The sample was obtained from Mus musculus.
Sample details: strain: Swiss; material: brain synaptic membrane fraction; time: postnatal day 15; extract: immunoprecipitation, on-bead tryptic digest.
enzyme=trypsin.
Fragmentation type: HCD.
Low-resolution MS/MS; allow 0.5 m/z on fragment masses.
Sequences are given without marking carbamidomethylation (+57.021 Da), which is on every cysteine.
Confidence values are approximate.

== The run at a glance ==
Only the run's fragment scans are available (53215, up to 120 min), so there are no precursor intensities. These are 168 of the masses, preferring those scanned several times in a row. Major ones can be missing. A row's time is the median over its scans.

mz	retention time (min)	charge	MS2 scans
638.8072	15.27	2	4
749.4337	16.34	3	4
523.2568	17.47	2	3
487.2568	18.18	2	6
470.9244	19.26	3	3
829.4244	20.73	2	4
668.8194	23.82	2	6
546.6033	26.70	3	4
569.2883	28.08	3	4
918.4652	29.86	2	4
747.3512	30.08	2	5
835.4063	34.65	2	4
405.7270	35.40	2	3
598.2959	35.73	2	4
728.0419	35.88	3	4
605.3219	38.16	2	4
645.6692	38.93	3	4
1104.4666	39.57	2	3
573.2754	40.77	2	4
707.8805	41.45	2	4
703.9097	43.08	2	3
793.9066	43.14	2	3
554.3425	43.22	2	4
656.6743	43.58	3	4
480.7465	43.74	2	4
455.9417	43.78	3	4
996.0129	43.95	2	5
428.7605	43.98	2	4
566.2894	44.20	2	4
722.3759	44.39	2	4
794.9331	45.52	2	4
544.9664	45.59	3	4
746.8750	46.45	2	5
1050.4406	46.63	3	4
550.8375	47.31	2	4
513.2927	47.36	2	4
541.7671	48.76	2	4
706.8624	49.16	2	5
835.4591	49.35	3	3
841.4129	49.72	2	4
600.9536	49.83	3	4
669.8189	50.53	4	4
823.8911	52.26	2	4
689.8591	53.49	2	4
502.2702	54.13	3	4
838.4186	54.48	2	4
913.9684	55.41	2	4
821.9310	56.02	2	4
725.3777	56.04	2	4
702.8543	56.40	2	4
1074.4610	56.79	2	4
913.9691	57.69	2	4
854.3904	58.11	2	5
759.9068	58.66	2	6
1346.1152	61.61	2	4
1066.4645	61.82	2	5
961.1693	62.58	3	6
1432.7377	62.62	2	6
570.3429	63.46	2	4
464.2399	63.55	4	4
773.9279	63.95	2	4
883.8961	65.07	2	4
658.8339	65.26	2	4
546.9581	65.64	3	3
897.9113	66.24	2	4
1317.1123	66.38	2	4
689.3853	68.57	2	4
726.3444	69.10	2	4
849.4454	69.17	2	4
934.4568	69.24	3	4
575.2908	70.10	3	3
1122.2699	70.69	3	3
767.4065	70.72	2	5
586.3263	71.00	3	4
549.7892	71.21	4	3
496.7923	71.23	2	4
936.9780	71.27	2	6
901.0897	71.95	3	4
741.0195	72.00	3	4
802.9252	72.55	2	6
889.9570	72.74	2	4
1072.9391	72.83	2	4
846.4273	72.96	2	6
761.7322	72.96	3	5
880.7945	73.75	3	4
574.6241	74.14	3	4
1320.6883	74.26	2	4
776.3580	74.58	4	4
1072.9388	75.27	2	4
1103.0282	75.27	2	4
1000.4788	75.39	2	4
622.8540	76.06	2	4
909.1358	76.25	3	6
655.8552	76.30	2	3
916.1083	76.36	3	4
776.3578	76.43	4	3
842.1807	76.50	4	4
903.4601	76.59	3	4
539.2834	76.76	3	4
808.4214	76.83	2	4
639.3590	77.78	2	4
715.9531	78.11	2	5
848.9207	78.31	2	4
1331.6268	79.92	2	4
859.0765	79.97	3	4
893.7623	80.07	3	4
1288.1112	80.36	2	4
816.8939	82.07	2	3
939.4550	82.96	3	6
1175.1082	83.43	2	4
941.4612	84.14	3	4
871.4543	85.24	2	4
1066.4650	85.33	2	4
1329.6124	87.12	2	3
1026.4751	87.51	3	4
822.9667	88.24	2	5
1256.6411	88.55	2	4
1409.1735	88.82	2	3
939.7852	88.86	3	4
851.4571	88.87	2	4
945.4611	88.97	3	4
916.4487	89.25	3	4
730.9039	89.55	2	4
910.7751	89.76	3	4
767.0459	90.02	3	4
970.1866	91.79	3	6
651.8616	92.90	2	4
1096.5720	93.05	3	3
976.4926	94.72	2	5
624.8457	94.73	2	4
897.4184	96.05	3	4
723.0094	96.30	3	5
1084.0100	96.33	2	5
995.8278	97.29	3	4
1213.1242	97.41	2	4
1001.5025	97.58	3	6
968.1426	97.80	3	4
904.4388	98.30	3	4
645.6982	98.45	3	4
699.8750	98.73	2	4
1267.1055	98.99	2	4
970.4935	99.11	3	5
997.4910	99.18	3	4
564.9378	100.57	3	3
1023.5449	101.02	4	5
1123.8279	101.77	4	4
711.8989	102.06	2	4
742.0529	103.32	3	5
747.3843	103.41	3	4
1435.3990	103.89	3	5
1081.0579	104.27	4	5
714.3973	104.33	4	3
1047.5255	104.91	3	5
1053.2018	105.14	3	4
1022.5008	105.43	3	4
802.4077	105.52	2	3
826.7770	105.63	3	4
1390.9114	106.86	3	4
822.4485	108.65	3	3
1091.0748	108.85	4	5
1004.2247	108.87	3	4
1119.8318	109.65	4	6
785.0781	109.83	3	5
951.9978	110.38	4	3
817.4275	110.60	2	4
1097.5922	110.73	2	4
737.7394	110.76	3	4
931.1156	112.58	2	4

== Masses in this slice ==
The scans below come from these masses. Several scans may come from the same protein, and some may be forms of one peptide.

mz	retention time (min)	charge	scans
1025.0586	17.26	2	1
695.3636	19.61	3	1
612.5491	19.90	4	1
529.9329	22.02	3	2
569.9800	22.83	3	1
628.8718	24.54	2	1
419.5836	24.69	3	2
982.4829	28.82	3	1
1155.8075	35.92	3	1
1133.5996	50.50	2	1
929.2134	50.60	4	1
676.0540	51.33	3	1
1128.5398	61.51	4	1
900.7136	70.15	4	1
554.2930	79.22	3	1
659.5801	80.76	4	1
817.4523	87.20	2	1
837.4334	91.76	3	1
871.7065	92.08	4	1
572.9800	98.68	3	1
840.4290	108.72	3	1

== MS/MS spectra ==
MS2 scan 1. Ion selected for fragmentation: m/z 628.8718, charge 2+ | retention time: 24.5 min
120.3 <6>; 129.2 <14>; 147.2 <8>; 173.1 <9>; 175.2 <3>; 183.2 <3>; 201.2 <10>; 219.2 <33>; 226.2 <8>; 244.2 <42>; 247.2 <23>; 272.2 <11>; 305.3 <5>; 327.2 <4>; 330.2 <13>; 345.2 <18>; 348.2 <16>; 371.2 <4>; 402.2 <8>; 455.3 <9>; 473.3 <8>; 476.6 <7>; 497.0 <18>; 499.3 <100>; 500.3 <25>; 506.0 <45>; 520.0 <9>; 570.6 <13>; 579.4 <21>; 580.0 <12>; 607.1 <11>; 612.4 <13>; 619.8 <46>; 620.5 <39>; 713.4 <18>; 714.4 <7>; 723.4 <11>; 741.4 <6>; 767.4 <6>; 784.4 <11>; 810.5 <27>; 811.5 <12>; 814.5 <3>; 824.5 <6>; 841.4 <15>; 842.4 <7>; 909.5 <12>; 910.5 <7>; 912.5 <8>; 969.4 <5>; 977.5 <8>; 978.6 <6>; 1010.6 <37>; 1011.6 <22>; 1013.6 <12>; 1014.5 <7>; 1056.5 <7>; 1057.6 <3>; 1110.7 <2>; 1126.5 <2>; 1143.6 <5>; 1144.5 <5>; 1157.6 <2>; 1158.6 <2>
Marked peaks: y1 +K at 147.2; y2 +P at 244.2; y3 +T at 345.2; y4 +K at 473.3; y6 +HI at 723.4; y7 +S at 810.5; y8 +V at 909.5; y9 +T at 1010.6; y9++ at 506.0; y10 +F at 1157.6; y10++ at 579.4; b2 +VF at 247.2; b3 +T at 348.2; b7 at 784.4; b8 +K at 912.5; b9 +T at 1013.6; b10 +P at 1110.7; y2-H2O at 226.2; y3-H2O at 327.2; y9-H2O++ at 497.0; b3-H2O at 330.2; b7-NH3 at 767.4; a2 at 219.2; y4-H2O or y8++ at 455.3; prec-H2O++ at 619.8; y7 iso1 at 811.5; y8 iso1 at 910.5; y9 iso1 at 1011.6; b9 iso1 at 1014.5; y10 iso1 at 1158.6
Candidate: VFTVSHIKTPK (99%)
From: Synaptic vesicle glycoprotein 2B (Sv2b, Q8BG39)

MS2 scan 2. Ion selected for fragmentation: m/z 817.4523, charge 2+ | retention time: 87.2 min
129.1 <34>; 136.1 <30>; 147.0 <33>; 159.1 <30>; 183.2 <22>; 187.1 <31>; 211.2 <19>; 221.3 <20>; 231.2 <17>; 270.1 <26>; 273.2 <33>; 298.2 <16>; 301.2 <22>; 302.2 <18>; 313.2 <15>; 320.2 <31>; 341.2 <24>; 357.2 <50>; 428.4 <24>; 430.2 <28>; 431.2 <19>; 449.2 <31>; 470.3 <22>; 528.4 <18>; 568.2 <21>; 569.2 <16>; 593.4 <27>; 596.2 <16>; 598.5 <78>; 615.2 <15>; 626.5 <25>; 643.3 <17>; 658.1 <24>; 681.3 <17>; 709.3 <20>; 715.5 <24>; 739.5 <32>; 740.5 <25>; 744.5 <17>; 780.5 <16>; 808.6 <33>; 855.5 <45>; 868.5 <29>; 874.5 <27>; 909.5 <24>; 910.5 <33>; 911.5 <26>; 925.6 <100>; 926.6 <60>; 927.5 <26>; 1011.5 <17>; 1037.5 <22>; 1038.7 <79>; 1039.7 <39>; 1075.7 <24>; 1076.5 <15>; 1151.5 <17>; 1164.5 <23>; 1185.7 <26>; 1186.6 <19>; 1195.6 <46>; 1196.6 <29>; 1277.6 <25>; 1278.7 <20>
Marked peaks: y1 +K at 147.0; y3 +PL at 357.2; y4 +L at 470.3; y5 +R at 626.5; y6 +L at 739.5; y7 +E at 868.5; y8 +G at 925.6; y9 +L at 1038.7; y10 +F at 1185.7; y10++ at 593.4; y11++ +E at 658.1; y12++ +D at 715.5; b3 +FGD at 320.2; b4 +E at 449.2; b5 +F at 596.2; b6 +L at 709.3; b10 at 1164.5; b11 +L at 1277.6; y1-H2O at 129.1; b2-H2O at 187.1; a5 at 568.2; a6 at 681.3; prec-H2O++ at 808.6; y8 iso1 at 926.6; y9 iso1 at 1039.7; y10 iso1 at 1186.6; b11 iso1 at 1278.7
Candidate: FGDEFLGELRLPLK (99%)
From: Ras GTPase-activating protein 3 (Rasa3, Q60790)

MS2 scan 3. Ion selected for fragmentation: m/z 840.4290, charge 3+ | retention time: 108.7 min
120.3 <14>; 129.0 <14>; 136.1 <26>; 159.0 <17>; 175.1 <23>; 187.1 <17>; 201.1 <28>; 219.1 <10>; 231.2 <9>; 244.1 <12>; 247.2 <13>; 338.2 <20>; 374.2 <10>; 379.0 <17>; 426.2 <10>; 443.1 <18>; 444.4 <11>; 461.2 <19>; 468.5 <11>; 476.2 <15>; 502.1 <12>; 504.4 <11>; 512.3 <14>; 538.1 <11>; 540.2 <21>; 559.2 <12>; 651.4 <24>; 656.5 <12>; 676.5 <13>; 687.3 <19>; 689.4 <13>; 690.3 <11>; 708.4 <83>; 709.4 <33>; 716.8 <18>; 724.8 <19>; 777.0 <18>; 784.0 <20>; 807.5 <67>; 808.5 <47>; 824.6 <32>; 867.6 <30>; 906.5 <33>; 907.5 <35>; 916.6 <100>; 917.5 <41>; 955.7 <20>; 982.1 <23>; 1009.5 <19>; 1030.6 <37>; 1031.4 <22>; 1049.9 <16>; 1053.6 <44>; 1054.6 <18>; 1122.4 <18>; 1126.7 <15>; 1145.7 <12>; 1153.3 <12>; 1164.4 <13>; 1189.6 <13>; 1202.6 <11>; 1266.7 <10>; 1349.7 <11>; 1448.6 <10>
Marked peaks: y1 +R at 175.1; y2 +Y at 338.2; y5 +TVL at 651.4; y6 +G at 708.4; y7 +V at 807.5; y9 +FV at 1053.6; b2 +SV at 187.1; b15-H2O at 1448.6; b15-H2O++ at 724.8; a2 at 159.0; y8 or b18++ at 906.5; imm Y at 136.1; y6 iso1 at 709.4; y9 iso1 at 1054.6
Candidate: SVFSTGLAEADDSSVFVVGTVLYR (90%)
From: Adhesion G protein-coupled receptor B1 (Adgrb1, Q3UHD1)

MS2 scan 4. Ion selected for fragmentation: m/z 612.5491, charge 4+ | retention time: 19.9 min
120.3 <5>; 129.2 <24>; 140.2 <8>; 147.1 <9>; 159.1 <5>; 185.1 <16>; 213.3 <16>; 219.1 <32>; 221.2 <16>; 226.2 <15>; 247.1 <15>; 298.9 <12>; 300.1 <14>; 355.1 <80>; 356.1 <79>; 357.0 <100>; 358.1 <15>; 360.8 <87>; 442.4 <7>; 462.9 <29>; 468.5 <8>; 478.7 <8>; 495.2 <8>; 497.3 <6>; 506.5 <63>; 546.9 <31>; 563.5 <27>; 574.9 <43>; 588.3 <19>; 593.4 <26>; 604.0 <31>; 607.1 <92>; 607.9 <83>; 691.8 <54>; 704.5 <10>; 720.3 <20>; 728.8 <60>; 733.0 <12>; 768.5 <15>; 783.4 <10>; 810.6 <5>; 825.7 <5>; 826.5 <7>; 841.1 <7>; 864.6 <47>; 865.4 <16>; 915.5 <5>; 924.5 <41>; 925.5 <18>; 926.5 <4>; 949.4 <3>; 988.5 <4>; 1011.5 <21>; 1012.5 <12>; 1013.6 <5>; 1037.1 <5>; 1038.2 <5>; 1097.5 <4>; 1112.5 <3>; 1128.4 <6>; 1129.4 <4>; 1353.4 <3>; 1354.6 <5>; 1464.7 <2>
Marked peaks: y1 +K at 147.1; y4 +NPH at 495.2; y6 +PQ at 720.3; y6++ at 360.8; y9 +GGD at 949.4; y10 +Y at 1112.5; y16++ at 924.5; y17++ +K at 988.5; y18++ +P at 1037.1; y18+++ at 691.8; y20+++ +FQ at 783.4; b2 +VF at 247.1; b7 at 826.5; b10++ +DHE at 604.0; b15++ at 864.6; y1-H2O at 129.2; y16-H2O++ at 915.5; a2 at 219.1; imm F at 120.3
Candidate: VFQPKPEDHEKYGGDPQNPHK (99%)
From: Large ribosomal subunit protein uL30m (Mrpl30, Q9D7N6)

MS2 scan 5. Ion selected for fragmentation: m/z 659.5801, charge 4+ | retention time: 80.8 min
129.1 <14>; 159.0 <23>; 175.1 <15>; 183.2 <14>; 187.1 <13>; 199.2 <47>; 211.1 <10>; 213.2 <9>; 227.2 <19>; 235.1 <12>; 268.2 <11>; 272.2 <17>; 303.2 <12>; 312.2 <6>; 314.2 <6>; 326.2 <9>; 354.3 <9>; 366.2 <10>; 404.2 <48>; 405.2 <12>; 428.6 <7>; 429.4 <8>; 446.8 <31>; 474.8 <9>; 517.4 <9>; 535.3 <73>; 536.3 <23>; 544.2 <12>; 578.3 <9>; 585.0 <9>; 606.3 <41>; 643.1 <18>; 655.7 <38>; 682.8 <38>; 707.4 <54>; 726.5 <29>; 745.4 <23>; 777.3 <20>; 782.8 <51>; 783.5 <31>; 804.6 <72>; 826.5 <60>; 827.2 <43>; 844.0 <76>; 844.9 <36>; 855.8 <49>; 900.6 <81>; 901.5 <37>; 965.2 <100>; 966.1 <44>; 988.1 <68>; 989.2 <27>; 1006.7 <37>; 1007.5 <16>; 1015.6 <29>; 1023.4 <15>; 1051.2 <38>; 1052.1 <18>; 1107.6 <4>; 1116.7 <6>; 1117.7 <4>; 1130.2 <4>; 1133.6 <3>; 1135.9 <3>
Marked peaks: y1 +R at 175.1; y2 +Q at 303.2; y3 +T at 404.2; y4 +M at 535.3; y4++ at 268.2; y5 +A at 606.3; y6 +T at 707.4; y6++ at 354.3; y20+++ at 782.8; y21+++ +M at 826.5; y22+++ +S at 855.8; b2 +AS at 159.0; b15++ at 844.0; b16++ +L at 900.6; b17++ +E at 965.2; b18++ +T at 1015.6; b19++ +A at 1051.2; b20++ +M at 1116.7; y10-H2O at 1133.6; b3-H2O at 272.2; b18-H2O++ at 1006.7; b20-H2O++ at 1107.6; y4-H2O or y13+++ at 517.4; y3 iso1 at 405.2; y4 iso1 at 536.3
Candidate: ASMLDISRDPLREMALETAMTQR (99%)
From: Tyrosine-protein phosphatase non-receptor type 13 (Ptpn13, Q64512)

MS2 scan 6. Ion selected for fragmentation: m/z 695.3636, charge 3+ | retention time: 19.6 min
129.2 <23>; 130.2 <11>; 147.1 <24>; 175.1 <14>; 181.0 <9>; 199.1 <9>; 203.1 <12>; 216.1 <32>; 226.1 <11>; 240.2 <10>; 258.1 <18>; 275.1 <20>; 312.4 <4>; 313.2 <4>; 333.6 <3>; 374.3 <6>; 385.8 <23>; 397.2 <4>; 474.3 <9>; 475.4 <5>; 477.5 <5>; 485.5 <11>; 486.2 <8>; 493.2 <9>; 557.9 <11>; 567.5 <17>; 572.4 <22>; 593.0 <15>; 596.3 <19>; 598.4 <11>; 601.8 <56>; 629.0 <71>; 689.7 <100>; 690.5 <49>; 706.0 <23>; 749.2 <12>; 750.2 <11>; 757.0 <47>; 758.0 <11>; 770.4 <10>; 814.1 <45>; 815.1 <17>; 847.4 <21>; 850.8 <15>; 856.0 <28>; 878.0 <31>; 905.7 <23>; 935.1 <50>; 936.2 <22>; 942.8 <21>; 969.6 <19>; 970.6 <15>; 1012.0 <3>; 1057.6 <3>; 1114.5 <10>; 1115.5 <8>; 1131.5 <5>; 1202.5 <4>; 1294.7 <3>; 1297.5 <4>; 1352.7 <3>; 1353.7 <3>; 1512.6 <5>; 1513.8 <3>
Marked peaks: y1 +K at 147.1; y2 +Q at 275.1; y3 +V at 374.3; y5 +PT at 572.4; y11 at 1114.5; y11++ at 557.9; y14++ +NLR at 749.2; y15++ +E at 814.1; y16++ +K at 878.0; y17++ +N at 935.1; b2 +SQ at 216.1; b14 at 1512.6; b14++ at 757.0; b16++ +PT at 856.0; b17++ +V at 905.7; b18++ +Q at 969.6; y1-H2O at 129.2; y2-NH3 at 258.1; b2-NH3 at 199.1; b12-H2O at 1294.7; prec-H2O+++ at 689.7; y11 iso1 at 1115.5; b14 iso1 at 1513.8
Candidate: SQNKENLRPASSAEPTVQK (99%)
From: Junctophilin-3 (Jph3, Q9ET77)

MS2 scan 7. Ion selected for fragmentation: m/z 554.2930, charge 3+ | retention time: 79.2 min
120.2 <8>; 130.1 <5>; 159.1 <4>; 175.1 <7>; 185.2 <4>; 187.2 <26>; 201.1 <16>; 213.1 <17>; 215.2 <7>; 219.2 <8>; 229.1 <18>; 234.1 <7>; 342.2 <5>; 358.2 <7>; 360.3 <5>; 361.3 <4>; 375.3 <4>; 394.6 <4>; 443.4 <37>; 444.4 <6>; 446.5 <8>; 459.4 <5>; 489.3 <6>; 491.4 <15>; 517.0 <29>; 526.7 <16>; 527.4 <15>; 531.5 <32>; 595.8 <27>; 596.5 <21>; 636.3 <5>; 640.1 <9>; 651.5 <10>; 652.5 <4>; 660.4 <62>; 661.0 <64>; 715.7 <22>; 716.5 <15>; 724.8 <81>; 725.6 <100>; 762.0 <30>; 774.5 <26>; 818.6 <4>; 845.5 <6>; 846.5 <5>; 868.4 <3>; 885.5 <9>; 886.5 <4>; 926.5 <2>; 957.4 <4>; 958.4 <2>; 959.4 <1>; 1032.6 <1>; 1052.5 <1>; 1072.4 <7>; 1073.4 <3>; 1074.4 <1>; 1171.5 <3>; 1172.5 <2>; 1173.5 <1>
Marked peaks: y1 +R at 175.1; y4 +QSV at 489.3; y5 +F at 636.3; y7++ +RV at 446.5; y9++ +GL at 531.5; y10++ +E at 595.8; y11++ +E at 660.4; y12++ +E at 724.8; y13++ +V at 774.5; y13+++ at 517.0; b2 +(+42.01)-AV at 213.1; b3 +E at 342.2; b8 at 926.5; a2 at 185.2; imm F at 120.2
Candidate: (+42.01)-AVEEEGLRVFQSVR (99%)
From: Ras GTPase-activating protein 3 (Rasa3, Q60790)

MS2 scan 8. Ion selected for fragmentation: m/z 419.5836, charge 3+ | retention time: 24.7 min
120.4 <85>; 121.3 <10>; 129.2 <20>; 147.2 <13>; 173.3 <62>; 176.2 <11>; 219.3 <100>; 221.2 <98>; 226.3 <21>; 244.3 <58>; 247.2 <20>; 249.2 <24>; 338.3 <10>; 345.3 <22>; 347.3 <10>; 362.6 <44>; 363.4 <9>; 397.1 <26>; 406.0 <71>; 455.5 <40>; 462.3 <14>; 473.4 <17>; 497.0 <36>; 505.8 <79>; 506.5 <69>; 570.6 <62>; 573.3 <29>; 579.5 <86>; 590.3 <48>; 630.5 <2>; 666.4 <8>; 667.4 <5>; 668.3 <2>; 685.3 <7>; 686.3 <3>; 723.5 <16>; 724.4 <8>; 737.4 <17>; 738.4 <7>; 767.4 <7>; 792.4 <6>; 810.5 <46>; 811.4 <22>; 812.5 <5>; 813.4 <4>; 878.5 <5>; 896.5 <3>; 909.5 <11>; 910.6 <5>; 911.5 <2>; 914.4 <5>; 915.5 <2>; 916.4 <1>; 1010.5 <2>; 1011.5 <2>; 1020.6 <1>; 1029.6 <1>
The same neutral mass as scan 1, at another charge and at about the same time. Shared peaks include that scan's y3, y4, y6, y7, y8, y9, y9++ and y10++.
Marked peaks: y1 +K at 147.2; y2 +P at 244.3; y3 +T at 345.3; y3++ at 173.3; y4 +K at 473.4; y6 +HI at 723.5; y6++ at 362.6; y7 +S at 810.5; y7++ at 406.0; y8 +V at 909.5; y8++ at 455.5; y9 +T at 1010.5; y9++ at 505.8; y10++ +F at 579.5; b2 +VF at 247.2; y1-H2O at 129.2; y2-H2O at 226.3; y7-H2O at 792.4; a2 at 219.3; y6 iso1 at 724.4; y7 iso1 at 811.4; y8 iso1 at 910.6; y9 iso1 at 1011.5
Candidate: VFTVSHIKTPK (99%)
From: Synaptic vesicle glycoprotein 2B (Sv2b, Q8BG39)

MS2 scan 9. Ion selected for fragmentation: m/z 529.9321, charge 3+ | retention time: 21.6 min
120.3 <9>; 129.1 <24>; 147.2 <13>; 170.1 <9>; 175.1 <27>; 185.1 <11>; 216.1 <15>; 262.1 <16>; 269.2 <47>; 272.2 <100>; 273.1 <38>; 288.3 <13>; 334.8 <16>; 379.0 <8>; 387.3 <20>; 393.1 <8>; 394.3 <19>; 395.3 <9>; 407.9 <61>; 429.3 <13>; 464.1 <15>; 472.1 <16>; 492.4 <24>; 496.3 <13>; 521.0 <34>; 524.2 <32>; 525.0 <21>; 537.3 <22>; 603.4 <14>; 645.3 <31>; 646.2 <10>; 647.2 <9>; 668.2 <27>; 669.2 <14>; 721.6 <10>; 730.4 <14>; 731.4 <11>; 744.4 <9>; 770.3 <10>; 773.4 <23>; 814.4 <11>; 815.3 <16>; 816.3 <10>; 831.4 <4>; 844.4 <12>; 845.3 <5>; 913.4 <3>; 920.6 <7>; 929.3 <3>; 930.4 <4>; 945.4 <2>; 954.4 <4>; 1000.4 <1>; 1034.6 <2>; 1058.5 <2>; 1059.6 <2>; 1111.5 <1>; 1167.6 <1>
Marked peaks: y1 +K at 147.2; y5 at 645.3; y6 +Q at 773.4; y6++ at 387.3; y7 +F at 920.6; b4 at 537.3; b4++ at 269.2; b5 +M at 668.2; b5++ at 334.8; b6 +F at 815.3; b6++ at 407.9; b8 +QD at 1058.5; b10+++ +LN at 429.3; b11++ +R at 721.6; a3 at 394.3; a1 or y1-H2O at 129.1; b7++ or y11-H2O+++ at 472.1; prec-H2O+++ at 524.2; y5 iso1 at 646.2; b5 iso1 at 669.2; b6 iso1 at 816.3; b8 iso1 at 1059.6
Candidate: RHQDMFQDLNRK (99%)
From: Adhesion G protein-coupled receptor B1 (Adgrb1, Q3UHD1)

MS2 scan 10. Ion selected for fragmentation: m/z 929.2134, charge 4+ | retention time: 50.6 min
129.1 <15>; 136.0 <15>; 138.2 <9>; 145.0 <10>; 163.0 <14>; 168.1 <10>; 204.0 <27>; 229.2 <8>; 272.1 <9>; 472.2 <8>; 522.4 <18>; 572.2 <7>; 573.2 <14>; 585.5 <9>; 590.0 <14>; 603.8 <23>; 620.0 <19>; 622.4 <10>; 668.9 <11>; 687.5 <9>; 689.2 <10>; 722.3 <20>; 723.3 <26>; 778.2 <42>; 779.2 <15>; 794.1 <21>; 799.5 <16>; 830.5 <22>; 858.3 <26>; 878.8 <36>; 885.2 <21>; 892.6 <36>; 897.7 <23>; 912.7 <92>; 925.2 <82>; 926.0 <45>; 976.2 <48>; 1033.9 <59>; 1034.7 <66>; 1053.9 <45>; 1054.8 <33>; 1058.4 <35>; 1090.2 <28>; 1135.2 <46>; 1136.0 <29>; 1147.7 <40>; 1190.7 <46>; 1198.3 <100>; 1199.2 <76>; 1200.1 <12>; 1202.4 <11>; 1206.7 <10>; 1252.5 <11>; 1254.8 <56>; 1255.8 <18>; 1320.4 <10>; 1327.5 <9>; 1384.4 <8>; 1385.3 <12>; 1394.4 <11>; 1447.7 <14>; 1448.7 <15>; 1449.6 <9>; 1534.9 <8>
Marked peaks: y14++ at 794.1; y17++ +NSY at 976.2; y19++ +DL at 1090.2; y20++ +D at 1147.7; y21++ +T at 1198.3; y22++ +L at 1254.8; b2 +VE at 229.2; b4 +KD at 472.2; b8 at 830.5; b10++ +VN at 522.4; b11 +Y at 1206.7; b11++ at 603.8; y1-H2O at 129.1; y24-H2O++ at 1384.4; imm Y at 136.0
Candidate: VEKDSTGLVNYLTDDLNSYTSPHEKKPHTAPEK (90%)
From: Ankyrin-2 (Ank2, Q8C8R3)

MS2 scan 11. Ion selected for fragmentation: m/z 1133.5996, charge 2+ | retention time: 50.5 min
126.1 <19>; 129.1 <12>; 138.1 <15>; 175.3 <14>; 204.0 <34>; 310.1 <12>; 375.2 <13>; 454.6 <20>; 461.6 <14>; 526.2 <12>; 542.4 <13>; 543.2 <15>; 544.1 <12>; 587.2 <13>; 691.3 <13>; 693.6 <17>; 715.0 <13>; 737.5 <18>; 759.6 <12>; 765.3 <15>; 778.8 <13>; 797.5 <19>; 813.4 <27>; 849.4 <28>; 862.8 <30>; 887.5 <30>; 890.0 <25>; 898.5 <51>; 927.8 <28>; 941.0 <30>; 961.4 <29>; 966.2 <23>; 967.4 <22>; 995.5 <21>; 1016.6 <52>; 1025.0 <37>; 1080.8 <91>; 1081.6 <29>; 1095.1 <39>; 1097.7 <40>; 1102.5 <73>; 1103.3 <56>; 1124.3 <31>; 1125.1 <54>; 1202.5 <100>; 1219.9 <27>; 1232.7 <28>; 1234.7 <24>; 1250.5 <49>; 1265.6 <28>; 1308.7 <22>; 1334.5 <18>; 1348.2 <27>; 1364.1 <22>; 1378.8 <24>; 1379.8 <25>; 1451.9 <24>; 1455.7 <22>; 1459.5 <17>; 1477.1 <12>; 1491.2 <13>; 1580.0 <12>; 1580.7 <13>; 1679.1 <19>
Marked peaks: y6 at 691.3; y8 +PV at 887.5; y11 +HLK at 1265.6; y12 +W at 1451.9; b4 at 375.2; b6 +LV at 587.2; b11 at 1250.5; b12 +K at 1378.8; b18++ at 1016.6; b8-NH3 at 797.5; b11-H2O at 1232.7; b19++ or y19-H2O++ at 1080.8; prec-H2O++ at 1124.3; b12 iso1 at 1379.8
Candidate: STGELVVQWHLKPVEQEAKS selected as M+1 (99%)
From: Large ribosomal subunit protein uL30m (Mrpl30, Q9D7N6)

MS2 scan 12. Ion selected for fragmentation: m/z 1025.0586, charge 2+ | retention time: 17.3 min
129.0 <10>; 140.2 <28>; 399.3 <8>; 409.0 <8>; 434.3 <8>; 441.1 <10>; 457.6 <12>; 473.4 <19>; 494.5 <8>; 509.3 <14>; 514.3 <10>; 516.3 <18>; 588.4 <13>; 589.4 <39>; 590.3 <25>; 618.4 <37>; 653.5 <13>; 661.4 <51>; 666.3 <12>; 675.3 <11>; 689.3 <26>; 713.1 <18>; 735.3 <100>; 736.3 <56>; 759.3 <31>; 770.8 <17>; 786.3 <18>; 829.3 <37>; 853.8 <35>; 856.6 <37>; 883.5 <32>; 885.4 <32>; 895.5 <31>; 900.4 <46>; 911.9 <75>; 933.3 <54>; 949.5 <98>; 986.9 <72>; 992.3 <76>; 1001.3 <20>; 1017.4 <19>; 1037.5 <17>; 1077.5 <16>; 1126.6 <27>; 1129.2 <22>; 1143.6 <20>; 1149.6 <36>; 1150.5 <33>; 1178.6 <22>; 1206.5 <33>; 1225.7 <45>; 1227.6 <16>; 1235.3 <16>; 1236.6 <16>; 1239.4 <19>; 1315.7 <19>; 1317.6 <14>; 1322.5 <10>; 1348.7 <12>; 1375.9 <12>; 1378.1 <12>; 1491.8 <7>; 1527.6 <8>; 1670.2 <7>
Marked peaks: none made
Candidate: unidentified

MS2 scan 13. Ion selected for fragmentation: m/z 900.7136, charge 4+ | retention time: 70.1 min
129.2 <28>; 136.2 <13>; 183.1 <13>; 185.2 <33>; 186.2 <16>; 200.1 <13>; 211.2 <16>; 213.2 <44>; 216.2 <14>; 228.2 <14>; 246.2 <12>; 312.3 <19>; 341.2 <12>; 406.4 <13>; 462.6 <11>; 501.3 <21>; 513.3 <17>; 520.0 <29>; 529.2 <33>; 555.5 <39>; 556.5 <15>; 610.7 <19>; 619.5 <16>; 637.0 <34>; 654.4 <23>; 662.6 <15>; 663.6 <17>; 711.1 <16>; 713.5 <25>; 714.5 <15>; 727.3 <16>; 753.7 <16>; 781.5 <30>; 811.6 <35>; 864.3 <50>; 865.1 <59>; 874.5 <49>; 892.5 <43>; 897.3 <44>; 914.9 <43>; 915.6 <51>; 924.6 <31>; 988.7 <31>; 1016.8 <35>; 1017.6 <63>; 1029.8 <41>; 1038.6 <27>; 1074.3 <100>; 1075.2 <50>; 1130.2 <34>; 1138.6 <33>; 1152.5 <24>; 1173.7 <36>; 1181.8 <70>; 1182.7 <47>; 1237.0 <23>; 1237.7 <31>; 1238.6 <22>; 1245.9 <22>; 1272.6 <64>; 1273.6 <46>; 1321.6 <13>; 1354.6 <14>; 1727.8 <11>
Marked peaks: y2 +VK at 246.2; y10 at 1152.5; y12 +MA at 1354.6; y15 +PLY at 1727.8; y16++ +T at 914.9; y17++ +F at 988.7; y18++ +G at 1016.8; y19++ +N at 1074.3; y21++ +SQ at 1181.8; y22++ +Q at 1245.9; y24+++ +NA at 892.5; b2 +VL at 213.2; b3 +V at 312.3; b8 at 811.6; b8++ at 406.4; b9 +I at 924.6; b9++ at 462.6; b10 +N at 1038.6; b10++ at 520.0; b11++ +A at 555.5; b12 +Q at 1237.7; b12++ at 619.5; b14++ +SQ at 727.3; y1-H2O at 129.2; y2-H2O at 228.2; a2 at 185.2; imm Y at 136.2; b12 iso1 at 1238.6
Candidate: VLVKEGANINAQSQNGFTPLYMAAQENHIDVVK selected as M+1 (60%); or VLVKEGANINAQSQN(+0.98)GFTPLYMAAQENHIDVVK (20%)
From: Ankyrin-2 (Ank2, Q8C8R3)

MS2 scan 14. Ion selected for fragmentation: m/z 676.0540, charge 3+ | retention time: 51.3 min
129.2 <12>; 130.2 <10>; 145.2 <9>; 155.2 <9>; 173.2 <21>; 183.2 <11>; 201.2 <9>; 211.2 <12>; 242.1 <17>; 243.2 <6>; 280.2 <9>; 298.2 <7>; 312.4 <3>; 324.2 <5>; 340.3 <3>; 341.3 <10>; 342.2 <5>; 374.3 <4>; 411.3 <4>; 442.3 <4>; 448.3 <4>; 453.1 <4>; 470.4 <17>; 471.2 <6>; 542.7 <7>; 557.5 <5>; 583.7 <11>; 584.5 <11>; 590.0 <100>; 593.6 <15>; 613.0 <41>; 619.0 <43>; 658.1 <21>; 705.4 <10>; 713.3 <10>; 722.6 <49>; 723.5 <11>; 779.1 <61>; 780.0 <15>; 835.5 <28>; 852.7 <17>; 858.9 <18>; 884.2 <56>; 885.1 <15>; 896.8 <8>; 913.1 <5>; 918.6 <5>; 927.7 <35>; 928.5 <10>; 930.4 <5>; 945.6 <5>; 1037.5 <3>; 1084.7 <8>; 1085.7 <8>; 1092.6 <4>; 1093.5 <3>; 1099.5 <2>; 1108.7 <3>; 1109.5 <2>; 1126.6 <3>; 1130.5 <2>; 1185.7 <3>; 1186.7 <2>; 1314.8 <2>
Marked peaks: y3 +KVK at 374.3; y10 at 1084.7; y11 +T at 1185.7; y11++ at 593.6; y12 +E at 1314.8; y12++ at 658.1; y13++ +E at 722.6; y14++ +I at 779.1; y15++ +L at 835.5; y15+++ at 557.5; y16++ +P at 884.2; y16+++ at 590.0; y17++ +S at 927.7; y17+++ at 619.0; b2 +AT at 173.2; b5 +SPL at 470.4; b6 +I at 583.7; b14++ at 705.4; y1-H2O at 129.2; y17-H2O++ at 918.6; y17-H2O+++ at 613.0; b2-H2O at 155.2; b3-H2O at 242.1; a2 at 145.2; y11 iso1 at 1186.7
Candidate: ATSPLIEETPIGSIKDKVK (99%)
From: Ankyrin-2 (Ank2, Q8C8R3)

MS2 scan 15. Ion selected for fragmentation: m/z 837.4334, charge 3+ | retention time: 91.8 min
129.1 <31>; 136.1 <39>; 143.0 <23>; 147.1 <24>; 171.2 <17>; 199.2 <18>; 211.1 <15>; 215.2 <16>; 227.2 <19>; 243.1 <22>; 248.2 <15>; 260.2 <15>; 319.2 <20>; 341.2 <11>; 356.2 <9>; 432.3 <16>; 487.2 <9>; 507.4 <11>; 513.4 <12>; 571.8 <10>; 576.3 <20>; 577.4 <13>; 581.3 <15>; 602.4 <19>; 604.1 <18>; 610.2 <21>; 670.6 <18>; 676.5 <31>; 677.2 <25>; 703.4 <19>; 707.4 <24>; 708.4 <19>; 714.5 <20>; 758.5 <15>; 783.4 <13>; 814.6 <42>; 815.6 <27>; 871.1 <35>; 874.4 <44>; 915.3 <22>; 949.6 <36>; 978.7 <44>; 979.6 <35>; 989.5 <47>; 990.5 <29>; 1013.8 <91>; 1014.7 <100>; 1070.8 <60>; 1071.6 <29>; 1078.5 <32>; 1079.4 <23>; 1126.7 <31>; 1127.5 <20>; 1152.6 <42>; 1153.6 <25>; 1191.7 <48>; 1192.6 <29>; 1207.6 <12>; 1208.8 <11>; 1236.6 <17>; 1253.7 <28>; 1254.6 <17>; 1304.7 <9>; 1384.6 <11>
Marked peaks: y1 +K at 147.1; y2 +T at 248.2; y3 +A at 319.2; y4 +L at 432.3; y6 +GL at 602.4; y7 +T at 703.4; y9 +GN at 874.4; y10 +D at 989.5; y11 +Y at 1152.6; y12 +T at 1253.7; y13 +M at 1384.6; b2 +AV at 171.2; b5 +STQ at 487.2; b7 +NL at 714.5; b10++ +ELG at 507.4; b11 +L at 1126.7; y1-H2O at 129.1; y12-NH3 at 1236.6; b4-H2O at 341.2; a2 at 143.0; imm Y at 136.1; y10 iso1 at 990.5; b11 iso1 at 1127.5; y11 iso1 at 1153.6; y12 iso1 at 1254.6
Candidate: AVSTQNLELGLMTYDGNTGLLATK (99%)
From: Teneurin-2 (Tenm2, Q9WTS5)

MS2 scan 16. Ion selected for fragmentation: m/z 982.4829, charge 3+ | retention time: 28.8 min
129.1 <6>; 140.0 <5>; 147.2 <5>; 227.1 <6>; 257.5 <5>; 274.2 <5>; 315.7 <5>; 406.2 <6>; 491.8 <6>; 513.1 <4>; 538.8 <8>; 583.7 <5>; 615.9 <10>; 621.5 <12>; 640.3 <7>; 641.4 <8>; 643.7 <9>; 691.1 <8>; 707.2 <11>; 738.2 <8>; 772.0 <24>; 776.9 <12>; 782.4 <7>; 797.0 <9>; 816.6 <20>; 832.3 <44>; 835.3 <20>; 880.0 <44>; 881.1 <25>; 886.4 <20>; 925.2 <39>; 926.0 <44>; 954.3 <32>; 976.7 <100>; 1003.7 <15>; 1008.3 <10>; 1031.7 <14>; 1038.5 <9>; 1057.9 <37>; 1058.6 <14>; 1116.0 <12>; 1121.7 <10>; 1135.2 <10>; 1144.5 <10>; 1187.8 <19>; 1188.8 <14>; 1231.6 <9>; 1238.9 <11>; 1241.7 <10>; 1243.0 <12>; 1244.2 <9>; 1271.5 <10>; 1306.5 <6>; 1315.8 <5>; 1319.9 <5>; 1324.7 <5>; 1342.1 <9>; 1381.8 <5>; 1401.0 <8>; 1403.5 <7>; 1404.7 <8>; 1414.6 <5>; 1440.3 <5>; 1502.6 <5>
Marked peaks: y1 +K at 147.2; y4 +ATS at 406.2; y12 at 1187.8; y13 +K at 1315.8; y15++ +VK at 772.0; y20++ at 1057.9; b5++ at 315.7; b7 +SD at 832.3; b9 +PE at 1058.6; b12 +DDD at 1403.5; b13 +V at 1502.6; b15++ +KK at 880.0; b24++ at 1306.5; y1-H2O at 129.1; prec-H2O+++ at 976.7; y12 iso1 at 1188.8
Candidate: ESRQESDPEDDDVKKPALQSSVVATSK (90%)
From: Pinin (Pnn, O35691)

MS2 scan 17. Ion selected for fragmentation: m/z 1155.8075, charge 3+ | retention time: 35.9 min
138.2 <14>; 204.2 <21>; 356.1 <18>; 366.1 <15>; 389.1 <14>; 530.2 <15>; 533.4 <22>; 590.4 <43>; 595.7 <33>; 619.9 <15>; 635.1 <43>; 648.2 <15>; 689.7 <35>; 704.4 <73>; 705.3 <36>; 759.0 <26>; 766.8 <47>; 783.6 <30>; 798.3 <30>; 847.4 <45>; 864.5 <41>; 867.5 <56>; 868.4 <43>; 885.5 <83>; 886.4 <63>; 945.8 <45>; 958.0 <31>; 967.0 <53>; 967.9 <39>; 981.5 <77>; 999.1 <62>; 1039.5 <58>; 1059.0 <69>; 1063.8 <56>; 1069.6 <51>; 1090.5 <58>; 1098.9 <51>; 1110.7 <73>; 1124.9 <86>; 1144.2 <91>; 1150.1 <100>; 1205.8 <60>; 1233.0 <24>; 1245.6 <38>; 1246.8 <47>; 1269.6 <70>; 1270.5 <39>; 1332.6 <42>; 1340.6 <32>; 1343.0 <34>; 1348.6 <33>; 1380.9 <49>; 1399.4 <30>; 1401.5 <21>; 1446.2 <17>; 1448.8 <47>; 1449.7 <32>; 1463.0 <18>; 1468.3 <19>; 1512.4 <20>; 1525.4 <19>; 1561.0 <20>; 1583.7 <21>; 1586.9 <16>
Marked peaks: none made
Candidate: none found

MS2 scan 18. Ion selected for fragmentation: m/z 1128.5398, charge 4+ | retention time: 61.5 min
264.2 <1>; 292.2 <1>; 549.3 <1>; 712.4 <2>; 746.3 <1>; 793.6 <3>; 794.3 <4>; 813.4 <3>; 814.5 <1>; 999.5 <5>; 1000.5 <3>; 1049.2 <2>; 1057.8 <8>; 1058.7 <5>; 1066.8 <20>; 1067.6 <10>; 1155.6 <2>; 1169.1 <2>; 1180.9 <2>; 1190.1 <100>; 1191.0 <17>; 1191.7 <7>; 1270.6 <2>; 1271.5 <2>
Marked peaks: none made
Candidate: none found

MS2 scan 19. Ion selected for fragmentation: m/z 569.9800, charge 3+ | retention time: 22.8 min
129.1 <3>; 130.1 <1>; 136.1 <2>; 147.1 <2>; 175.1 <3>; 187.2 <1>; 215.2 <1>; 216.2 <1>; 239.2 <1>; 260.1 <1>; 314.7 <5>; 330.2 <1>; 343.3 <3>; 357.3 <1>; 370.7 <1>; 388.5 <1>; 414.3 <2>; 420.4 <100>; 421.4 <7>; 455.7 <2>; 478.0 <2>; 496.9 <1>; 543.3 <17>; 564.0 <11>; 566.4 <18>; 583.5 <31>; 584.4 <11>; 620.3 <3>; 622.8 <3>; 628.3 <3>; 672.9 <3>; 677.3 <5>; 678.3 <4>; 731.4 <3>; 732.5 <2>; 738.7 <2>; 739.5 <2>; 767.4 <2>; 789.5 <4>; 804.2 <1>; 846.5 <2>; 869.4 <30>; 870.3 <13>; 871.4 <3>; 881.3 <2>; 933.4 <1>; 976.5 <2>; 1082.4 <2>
Marked peaks: y1 +R at 175.1; y7++ at 420.4; y10++ +PND at 583.5; b5 at 543.3; b8 +PND at 869.4; y5-H2O at 566.4; prec-H2O+++ at 564.0; b8 iso1 at 870.3
Candidate: LTGRDPNDVRPIQAR (99%)
From: Pinin (Pnn, O35691)

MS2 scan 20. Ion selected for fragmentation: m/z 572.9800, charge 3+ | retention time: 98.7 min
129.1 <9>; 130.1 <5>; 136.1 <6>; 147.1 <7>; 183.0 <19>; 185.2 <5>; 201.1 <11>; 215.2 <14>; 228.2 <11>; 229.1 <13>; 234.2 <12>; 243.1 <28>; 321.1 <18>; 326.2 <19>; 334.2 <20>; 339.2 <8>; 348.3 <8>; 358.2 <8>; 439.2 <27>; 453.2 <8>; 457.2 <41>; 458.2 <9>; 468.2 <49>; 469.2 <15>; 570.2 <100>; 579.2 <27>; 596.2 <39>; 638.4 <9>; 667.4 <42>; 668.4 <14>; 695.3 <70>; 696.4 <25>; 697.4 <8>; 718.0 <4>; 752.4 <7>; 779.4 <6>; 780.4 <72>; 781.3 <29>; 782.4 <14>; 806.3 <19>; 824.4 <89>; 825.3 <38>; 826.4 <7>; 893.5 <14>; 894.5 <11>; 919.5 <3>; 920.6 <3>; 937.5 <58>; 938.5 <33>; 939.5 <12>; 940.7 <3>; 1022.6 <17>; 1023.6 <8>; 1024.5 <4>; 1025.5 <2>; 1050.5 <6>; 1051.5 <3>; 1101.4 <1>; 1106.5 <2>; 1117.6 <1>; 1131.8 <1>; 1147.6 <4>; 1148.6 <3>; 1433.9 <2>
Marked peaks: y1 +K at 147.1; y2 +S at 234.2; y3 +S at 321.1; y4 +F at 468.2; y5 +Q at 596.2; y6 +V at 695.3; y6++ at 348.3; y7 +E at 824.4; y8 +L at 937.5; y9 +I at 1050.5; y10 +P at 1147.6; b2 +MP at 229.1; b3 +E at 358.2; b4 +V at 457.2; b5 +I at 570.2; b6 +P at 667.4; b6++ at 334.2; b7 +I at 780.4; b8 +L at 893.5; b9 +E at 1022.6; y1-H2O at 129.1; y5-NH3 at 579.2; y7-H2O at 806.3; y8-H2O at 919.5; b4-H2O at 439.2; a2 at 201.1; a7 at 752.4; b4 iso1 at 458.2; b6 iso1 at 668.4; y6 iso1 at 696.4; b7 iso1 at 781.3; y7 iso1 at 825.3; y8 iso1 at 938.5; b9 iso1 at 1023.6; y9 iso1 at 1051.5; y10 iso1 at 1148.6
Candidate: MPEVIPILEVQFSSK (99%)
From: Synaptosomal-associated protein 47 (Snap47, Q8R570)

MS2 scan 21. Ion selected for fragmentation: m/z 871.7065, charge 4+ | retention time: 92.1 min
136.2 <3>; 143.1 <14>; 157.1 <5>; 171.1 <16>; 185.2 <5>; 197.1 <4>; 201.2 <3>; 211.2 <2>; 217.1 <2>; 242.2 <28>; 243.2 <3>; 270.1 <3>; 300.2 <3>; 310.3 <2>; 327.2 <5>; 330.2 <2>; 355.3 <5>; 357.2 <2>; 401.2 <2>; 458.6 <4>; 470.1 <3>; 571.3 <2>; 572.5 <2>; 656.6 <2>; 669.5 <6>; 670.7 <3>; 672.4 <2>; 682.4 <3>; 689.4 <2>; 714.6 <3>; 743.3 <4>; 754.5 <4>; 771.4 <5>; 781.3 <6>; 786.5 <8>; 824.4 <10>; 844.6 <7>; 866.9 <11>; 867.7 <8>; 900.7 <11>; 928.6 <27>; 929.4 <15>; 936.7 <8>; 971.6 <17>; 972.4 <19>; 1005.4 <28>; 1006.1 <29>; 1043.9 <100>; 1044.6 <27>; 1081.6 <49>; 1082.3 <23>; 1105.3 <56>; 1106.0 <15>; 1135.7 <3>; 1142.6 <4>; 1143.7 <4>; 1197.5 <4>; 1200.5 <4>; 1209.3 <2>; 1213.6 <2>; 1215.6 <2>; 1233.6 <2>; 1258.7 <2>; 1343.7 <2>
Marked peaks: y6 at 689.4; y15++ at 786.5; y17++ +LD at 900.7; y22+++ at 781.3; y23+++ +E at 824.4; y26+++ +AEL at 928.6; y28+++ +TE at 1005.4; y29+++ +D at 1043.9; y30+++ +L at 1081.6; y31+++ +A at 1105.3; b2 +GL at 171.1; b3 +A at 242.2; b4 +L at 355.3; b5 +D at 470.1; b6 +T at 571.3; b8 +EA at 771.4; b11 +ELE at 1142.6; b7-H2O at 682.4; a2 at 143.1; a4 at 327.2; y19++ or y27+++ at 971.6; prec-H2O++++ at 866.9
Candidate: GLALDTEAELERQDAALDGITVAVDRATLNVDK selected as M+1 (90%)
From: Synaptosomal-associated protein 47 (Snap47, Q8R570)

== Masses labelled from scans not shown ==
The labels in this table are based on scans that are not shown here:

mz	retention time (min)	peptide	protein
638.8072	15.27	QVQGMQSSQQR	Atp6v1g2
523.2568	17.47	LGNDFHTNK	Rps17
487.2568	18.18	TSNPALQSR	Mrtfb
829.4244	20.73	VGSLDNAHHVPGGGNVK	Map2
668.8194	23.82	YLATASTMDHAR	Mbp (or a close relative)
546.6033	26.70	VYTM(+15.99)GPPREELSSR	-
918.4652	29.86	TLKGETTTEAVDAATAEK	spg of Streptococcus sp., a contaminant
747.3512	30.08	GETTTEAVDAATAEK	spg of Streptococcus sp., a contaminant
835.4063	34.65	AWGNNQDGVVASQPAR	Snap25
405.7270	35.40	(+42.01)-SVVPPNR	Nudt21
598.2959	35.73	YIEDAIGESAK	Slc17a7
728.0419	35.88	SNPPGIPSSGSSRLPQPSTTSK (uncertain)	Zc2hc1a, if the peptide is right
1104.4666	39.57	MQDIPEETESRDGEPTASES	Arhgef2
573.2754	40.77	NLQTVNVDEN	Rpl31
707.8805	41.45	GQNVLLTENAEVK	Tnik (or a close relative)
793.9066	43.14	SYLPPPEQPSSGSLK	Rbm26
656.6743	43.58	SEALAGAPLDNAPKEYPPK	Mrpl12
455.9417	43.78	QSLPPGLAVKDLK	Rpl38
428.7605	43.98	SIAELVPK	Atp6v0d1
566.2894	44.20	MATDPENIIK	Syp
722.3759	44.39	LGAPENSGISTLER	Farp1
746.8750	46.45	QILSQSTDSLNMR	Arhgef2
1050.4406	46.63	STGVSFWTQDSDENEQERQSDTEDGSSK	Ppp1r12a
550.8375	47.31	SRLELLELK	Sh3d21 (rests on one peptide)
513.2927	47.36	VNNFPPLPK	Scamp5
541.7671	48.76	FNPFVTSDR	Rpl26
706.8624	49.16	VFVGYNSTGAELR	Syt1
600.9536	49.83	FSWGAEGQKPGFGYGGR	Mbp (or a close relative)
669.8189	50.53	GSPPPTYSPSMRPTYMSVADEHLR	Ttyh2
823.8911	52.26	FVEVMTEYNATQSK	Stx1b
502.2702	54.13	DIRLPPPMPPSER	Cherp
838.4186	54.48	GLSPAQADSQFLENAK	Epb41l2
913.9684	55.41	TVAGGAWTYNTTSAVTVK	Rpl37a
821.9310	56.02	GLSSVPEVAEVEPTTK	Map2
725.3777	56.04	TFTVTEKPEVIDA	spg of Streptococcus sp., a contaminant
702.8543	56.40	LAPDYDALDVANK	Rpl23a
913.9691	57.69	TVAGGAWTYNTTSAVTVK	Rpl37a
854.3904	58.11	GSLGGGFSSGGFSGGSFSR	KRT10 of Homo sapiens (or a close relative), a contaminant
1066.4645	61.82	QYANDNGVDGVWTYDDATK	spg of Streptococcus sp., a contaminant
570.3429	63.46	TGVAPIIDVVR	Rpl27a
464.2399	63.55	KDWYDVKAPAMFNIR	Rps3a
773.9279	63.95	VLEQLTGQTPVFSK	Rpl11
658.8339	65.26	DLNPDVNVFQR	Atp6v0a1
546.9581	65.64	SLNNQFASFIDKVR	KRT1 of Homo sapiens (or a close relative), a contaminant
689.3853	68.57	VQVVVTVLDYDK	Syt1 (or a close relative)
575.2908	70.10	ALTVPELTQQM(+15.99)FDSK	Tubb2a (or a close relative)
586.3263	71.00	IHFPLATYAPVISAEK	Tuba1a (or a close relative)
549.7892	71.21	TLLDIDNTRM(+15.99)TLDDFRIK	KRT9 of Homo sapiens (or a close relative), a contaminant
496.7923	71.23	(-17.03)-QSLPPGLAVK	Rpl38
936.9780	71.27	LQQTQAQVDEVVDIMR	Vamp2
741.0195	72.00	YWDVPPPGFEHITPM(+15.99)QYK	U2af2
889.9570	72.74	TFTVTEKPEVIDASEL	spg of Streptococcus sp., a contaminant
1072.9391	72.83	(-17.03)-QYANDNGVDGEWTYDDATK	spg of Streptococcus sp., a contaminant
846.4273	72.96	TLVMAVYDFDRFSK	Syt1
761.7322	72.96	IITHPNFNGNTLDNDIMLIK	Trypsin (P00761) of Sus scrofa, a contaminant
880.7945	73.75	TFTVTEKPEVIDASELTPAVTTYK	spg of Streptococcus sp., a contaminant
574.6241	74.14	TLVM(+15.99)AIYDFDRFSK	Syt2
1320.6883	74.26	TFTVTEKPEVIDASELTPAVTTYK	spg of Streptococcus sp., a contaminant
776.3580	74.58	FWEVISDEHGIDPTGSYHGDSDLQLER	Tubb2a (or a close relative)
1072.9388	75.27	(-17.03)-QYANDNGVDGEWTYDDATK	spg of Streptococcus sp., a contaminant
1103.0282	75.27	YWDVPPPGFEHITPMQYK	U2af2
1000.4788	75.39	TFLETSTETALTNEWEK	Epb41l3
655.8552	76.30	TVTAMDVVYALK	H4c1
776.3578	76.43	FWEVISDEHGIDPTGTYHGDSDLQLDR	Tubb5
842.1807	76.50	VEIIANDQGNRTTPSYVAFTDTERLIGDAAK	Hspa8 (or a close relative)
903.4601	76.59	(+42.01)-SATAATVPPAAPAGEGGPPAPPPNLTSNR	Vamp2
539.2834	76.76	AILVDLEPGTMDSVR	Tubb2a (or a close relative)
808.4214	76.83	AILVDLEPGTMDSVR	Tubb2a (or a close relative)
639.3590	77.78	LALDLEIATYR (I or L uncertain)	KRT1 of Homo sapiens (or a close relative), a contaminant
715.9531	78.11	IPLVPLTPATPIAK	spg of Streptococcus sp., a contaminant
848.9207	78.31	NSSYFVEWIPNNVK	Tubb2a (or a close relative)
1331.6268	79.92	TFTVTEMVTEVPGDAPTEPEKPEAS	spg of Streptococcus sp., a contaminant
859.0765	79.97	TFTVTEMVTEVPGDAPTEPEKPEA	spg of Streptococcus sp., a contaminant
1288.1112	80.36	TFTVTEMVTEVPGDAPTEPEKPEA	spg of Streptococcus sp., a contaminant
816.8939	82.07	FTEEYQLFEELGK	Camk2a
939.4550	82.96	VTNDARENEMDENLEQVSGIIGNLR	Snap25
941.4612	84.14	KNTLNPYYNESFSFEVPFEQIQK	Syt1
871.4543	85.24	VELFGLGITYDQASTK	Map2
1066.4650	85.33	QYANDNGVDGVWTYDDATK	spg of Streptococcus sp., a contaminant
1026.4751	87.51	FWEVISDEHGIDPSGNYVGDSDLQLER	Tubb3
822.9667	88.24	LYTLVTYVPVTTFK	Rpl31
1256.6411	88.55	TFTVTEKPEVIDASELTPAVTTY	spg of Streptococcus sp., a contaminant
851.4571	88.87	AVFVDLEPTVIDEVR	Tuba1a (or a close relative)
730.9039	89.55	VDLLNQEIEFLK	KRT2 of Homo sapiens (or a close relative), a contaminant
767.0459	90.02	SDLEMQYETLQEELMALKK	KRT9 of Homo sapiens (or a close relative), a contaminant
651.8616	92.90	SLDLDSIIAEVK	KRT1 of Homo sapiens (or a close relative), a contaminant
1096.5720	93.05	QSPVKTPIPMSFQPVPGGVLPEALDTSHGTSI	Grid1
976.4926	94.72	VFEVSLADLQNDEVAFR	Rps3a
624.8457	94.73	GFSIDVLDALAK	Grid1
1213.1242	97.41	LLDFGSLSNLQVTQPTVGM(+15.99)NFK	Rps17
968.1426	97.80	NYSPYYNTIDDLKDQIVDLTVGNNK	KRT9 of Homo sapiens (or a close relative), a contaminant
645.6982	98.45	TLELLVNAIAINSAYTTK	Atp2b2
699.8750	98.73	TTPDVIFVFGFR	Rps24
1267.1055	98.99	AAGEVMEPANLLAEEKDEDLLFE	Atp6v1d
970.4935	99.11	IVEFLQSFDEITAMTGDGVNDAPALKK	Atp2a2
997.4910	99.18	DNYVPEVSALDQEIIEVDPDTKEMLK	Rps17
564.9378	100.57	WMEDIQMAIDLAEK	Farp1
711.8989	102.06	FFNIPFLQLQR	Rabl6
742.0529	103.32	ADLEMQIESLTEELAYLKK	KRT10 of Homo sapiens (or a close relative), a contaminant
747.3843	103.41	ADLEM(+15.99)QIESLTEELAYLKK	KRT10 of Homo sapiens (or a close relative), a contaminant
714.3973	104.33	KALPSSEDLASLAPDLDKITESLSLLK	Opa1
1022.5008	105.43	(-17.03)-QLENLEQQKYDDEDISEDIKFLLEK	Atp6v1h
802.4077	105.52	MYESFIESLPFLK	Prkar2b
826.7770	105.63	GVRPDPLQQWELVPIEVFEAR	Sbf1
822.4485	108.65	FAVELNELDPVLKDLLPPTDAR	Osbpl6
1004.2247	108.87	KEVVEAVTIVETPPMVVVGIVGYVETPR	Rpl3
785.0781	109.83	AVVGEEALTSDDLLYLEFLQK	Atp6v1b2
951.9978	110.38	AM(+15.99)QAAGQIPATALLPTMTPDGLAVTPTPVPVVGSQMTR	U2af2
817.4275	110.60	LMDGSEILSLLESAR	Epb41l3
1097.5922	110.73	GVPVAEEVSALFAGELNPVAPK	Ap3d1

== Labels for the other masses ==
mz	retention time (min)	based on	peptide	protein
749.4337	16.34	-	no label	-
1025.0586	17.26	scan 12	no label	-
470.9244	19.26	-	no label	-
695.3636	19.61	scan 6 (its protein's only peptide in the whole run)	SQNKENLRPASSAEPTVQK	Jph3 (rests on one peptide)
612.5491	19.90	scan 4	VFQPKPEDHEKYGGDPQNPHK	Mrpl30
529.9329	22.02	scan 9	RHQDMFQDLNRK	Adgrb1
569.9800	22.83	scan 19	LTGRDPNDVRPIQAR	Pnn
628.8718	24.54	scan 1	VFTVSHIKTPK	Sv2b
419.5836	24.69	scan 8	VFTVSHIKTPK	Sv2b
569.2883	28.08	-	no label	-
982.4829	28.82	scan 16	ESRQESDPEDDDVKKPALQSSVVATSK	Pnn
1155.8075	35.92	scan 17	no label	-
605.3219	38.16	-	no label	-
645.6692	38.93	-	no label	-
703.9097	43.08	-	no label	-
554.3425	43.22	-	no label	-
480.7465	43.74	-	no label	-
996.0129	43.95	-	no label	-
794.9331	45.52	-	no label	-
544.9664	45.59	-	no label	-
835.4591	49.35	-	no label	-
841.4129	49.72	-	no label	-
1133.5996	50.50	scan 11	STGELVVQWHLKPVEQEAKS selected as M+1	Mrpl30
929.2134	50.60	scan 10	VEKDSTGLVNYLTDDLNSYTSPHEKKPHTAPEK	Ank2
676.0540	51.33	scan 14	ATSPLIEETPIGSIKDKVK	Ank2
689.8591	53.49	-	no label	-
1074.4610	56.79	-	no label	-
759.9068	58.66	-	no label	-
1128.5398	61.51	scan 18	no label	-
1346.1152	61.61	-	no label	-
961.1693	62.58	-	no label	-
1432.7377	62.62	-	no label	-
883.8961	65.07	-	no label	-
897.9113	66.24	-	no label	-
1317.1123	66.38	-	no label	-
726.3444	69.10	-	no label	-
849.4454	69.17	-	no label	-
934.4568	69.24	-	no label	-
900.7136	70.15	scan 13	VLVKEGANINAQSQNGFTPLYMAAQENHIDVVK selected as M+1 (modification uncertain)	Ank2
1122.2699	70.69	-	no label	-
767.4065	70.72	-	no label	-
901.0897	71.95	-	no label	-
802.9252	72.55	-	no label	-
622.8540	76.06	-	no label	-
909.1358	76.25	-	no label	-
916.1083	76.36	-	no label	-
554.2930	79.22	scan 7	(+42.01)-AVEEEGLRVFQSVR	Rasa3
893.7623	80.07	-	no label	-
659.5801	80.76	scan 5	ASMLDISRDPLREMALETAMTQR	Ptpn13
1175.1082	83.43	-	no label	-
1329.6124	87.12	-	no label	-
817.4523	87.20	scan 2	FGDEFLGELRLPLK	Rasa3
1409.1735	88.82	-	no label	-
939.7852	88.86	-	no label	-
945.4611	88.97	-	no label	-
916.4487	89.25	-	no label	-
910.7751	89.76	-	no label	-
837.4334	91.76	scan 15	AVSTQNLELGLMTYDGNTGLLATK	Tenm2
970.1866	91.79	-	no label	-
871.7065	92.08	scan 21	GLALDTEAELERQDAALDGITVAVDRATLNVDK selected as M+1	Snap47
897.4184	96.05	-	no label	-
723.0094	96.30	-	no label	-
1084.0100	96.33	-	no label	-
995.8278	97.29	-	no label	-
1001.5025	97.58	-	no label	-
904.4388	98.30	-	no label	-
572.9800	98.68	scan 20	MPEVIPILEVQFSSK	Snap47
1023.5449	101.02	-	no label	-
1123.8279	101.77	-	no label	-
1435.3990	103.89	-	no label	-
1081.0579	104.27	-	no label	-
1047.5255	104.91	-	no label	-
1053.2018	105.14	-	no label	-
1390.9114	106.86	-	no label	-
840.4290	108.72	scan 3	SVFSTGLAEADDSSVFVVGTVLYR	Adgrb1
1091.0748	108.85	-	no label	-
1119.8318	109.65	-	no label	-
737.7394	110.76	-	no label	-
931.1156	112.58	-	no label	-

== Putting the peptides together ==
- Scans 2 and 7: 2 peptides of Ras GTPase-activating protein 3 (Rasa3, Q60790). These scans cover residues 2-15 and 238-251 of its 834 residues.
- Scans 3 and 9: 2 peptides of Adhesion G protein-coupled receptor B1 (Adgrb1, Q3UHD1). These scans cover residues 810-833 and 1489-1500 of its 1582 residues.
- Scans 4 and 11: 2 peptides of Large ribosomal subunit protein uL30m (Mrpl30, Q9D7N6). These scans cover residues 45-65 and 141-160 of its 160 residues.
- Scans 10, 13 and 14: 3 peptides of Ankyrin-2 (Ank2, Q8C8R3). These scans cover residues 115-147, 1595-1627 and 1720-1738 of its 3898 residues.
- Scans 16 and 19: 2 peptides of Pinin (Pnn, O35691). These scans cover residues 29-43 and 95-121 of its 725 residues.
- Scans 20 and 21: 2 peptides of Synaptosomal-associated protein 47 (Snap47, Q8R570). These scans cover residues 286-300 and 372-404 of its 413 residues.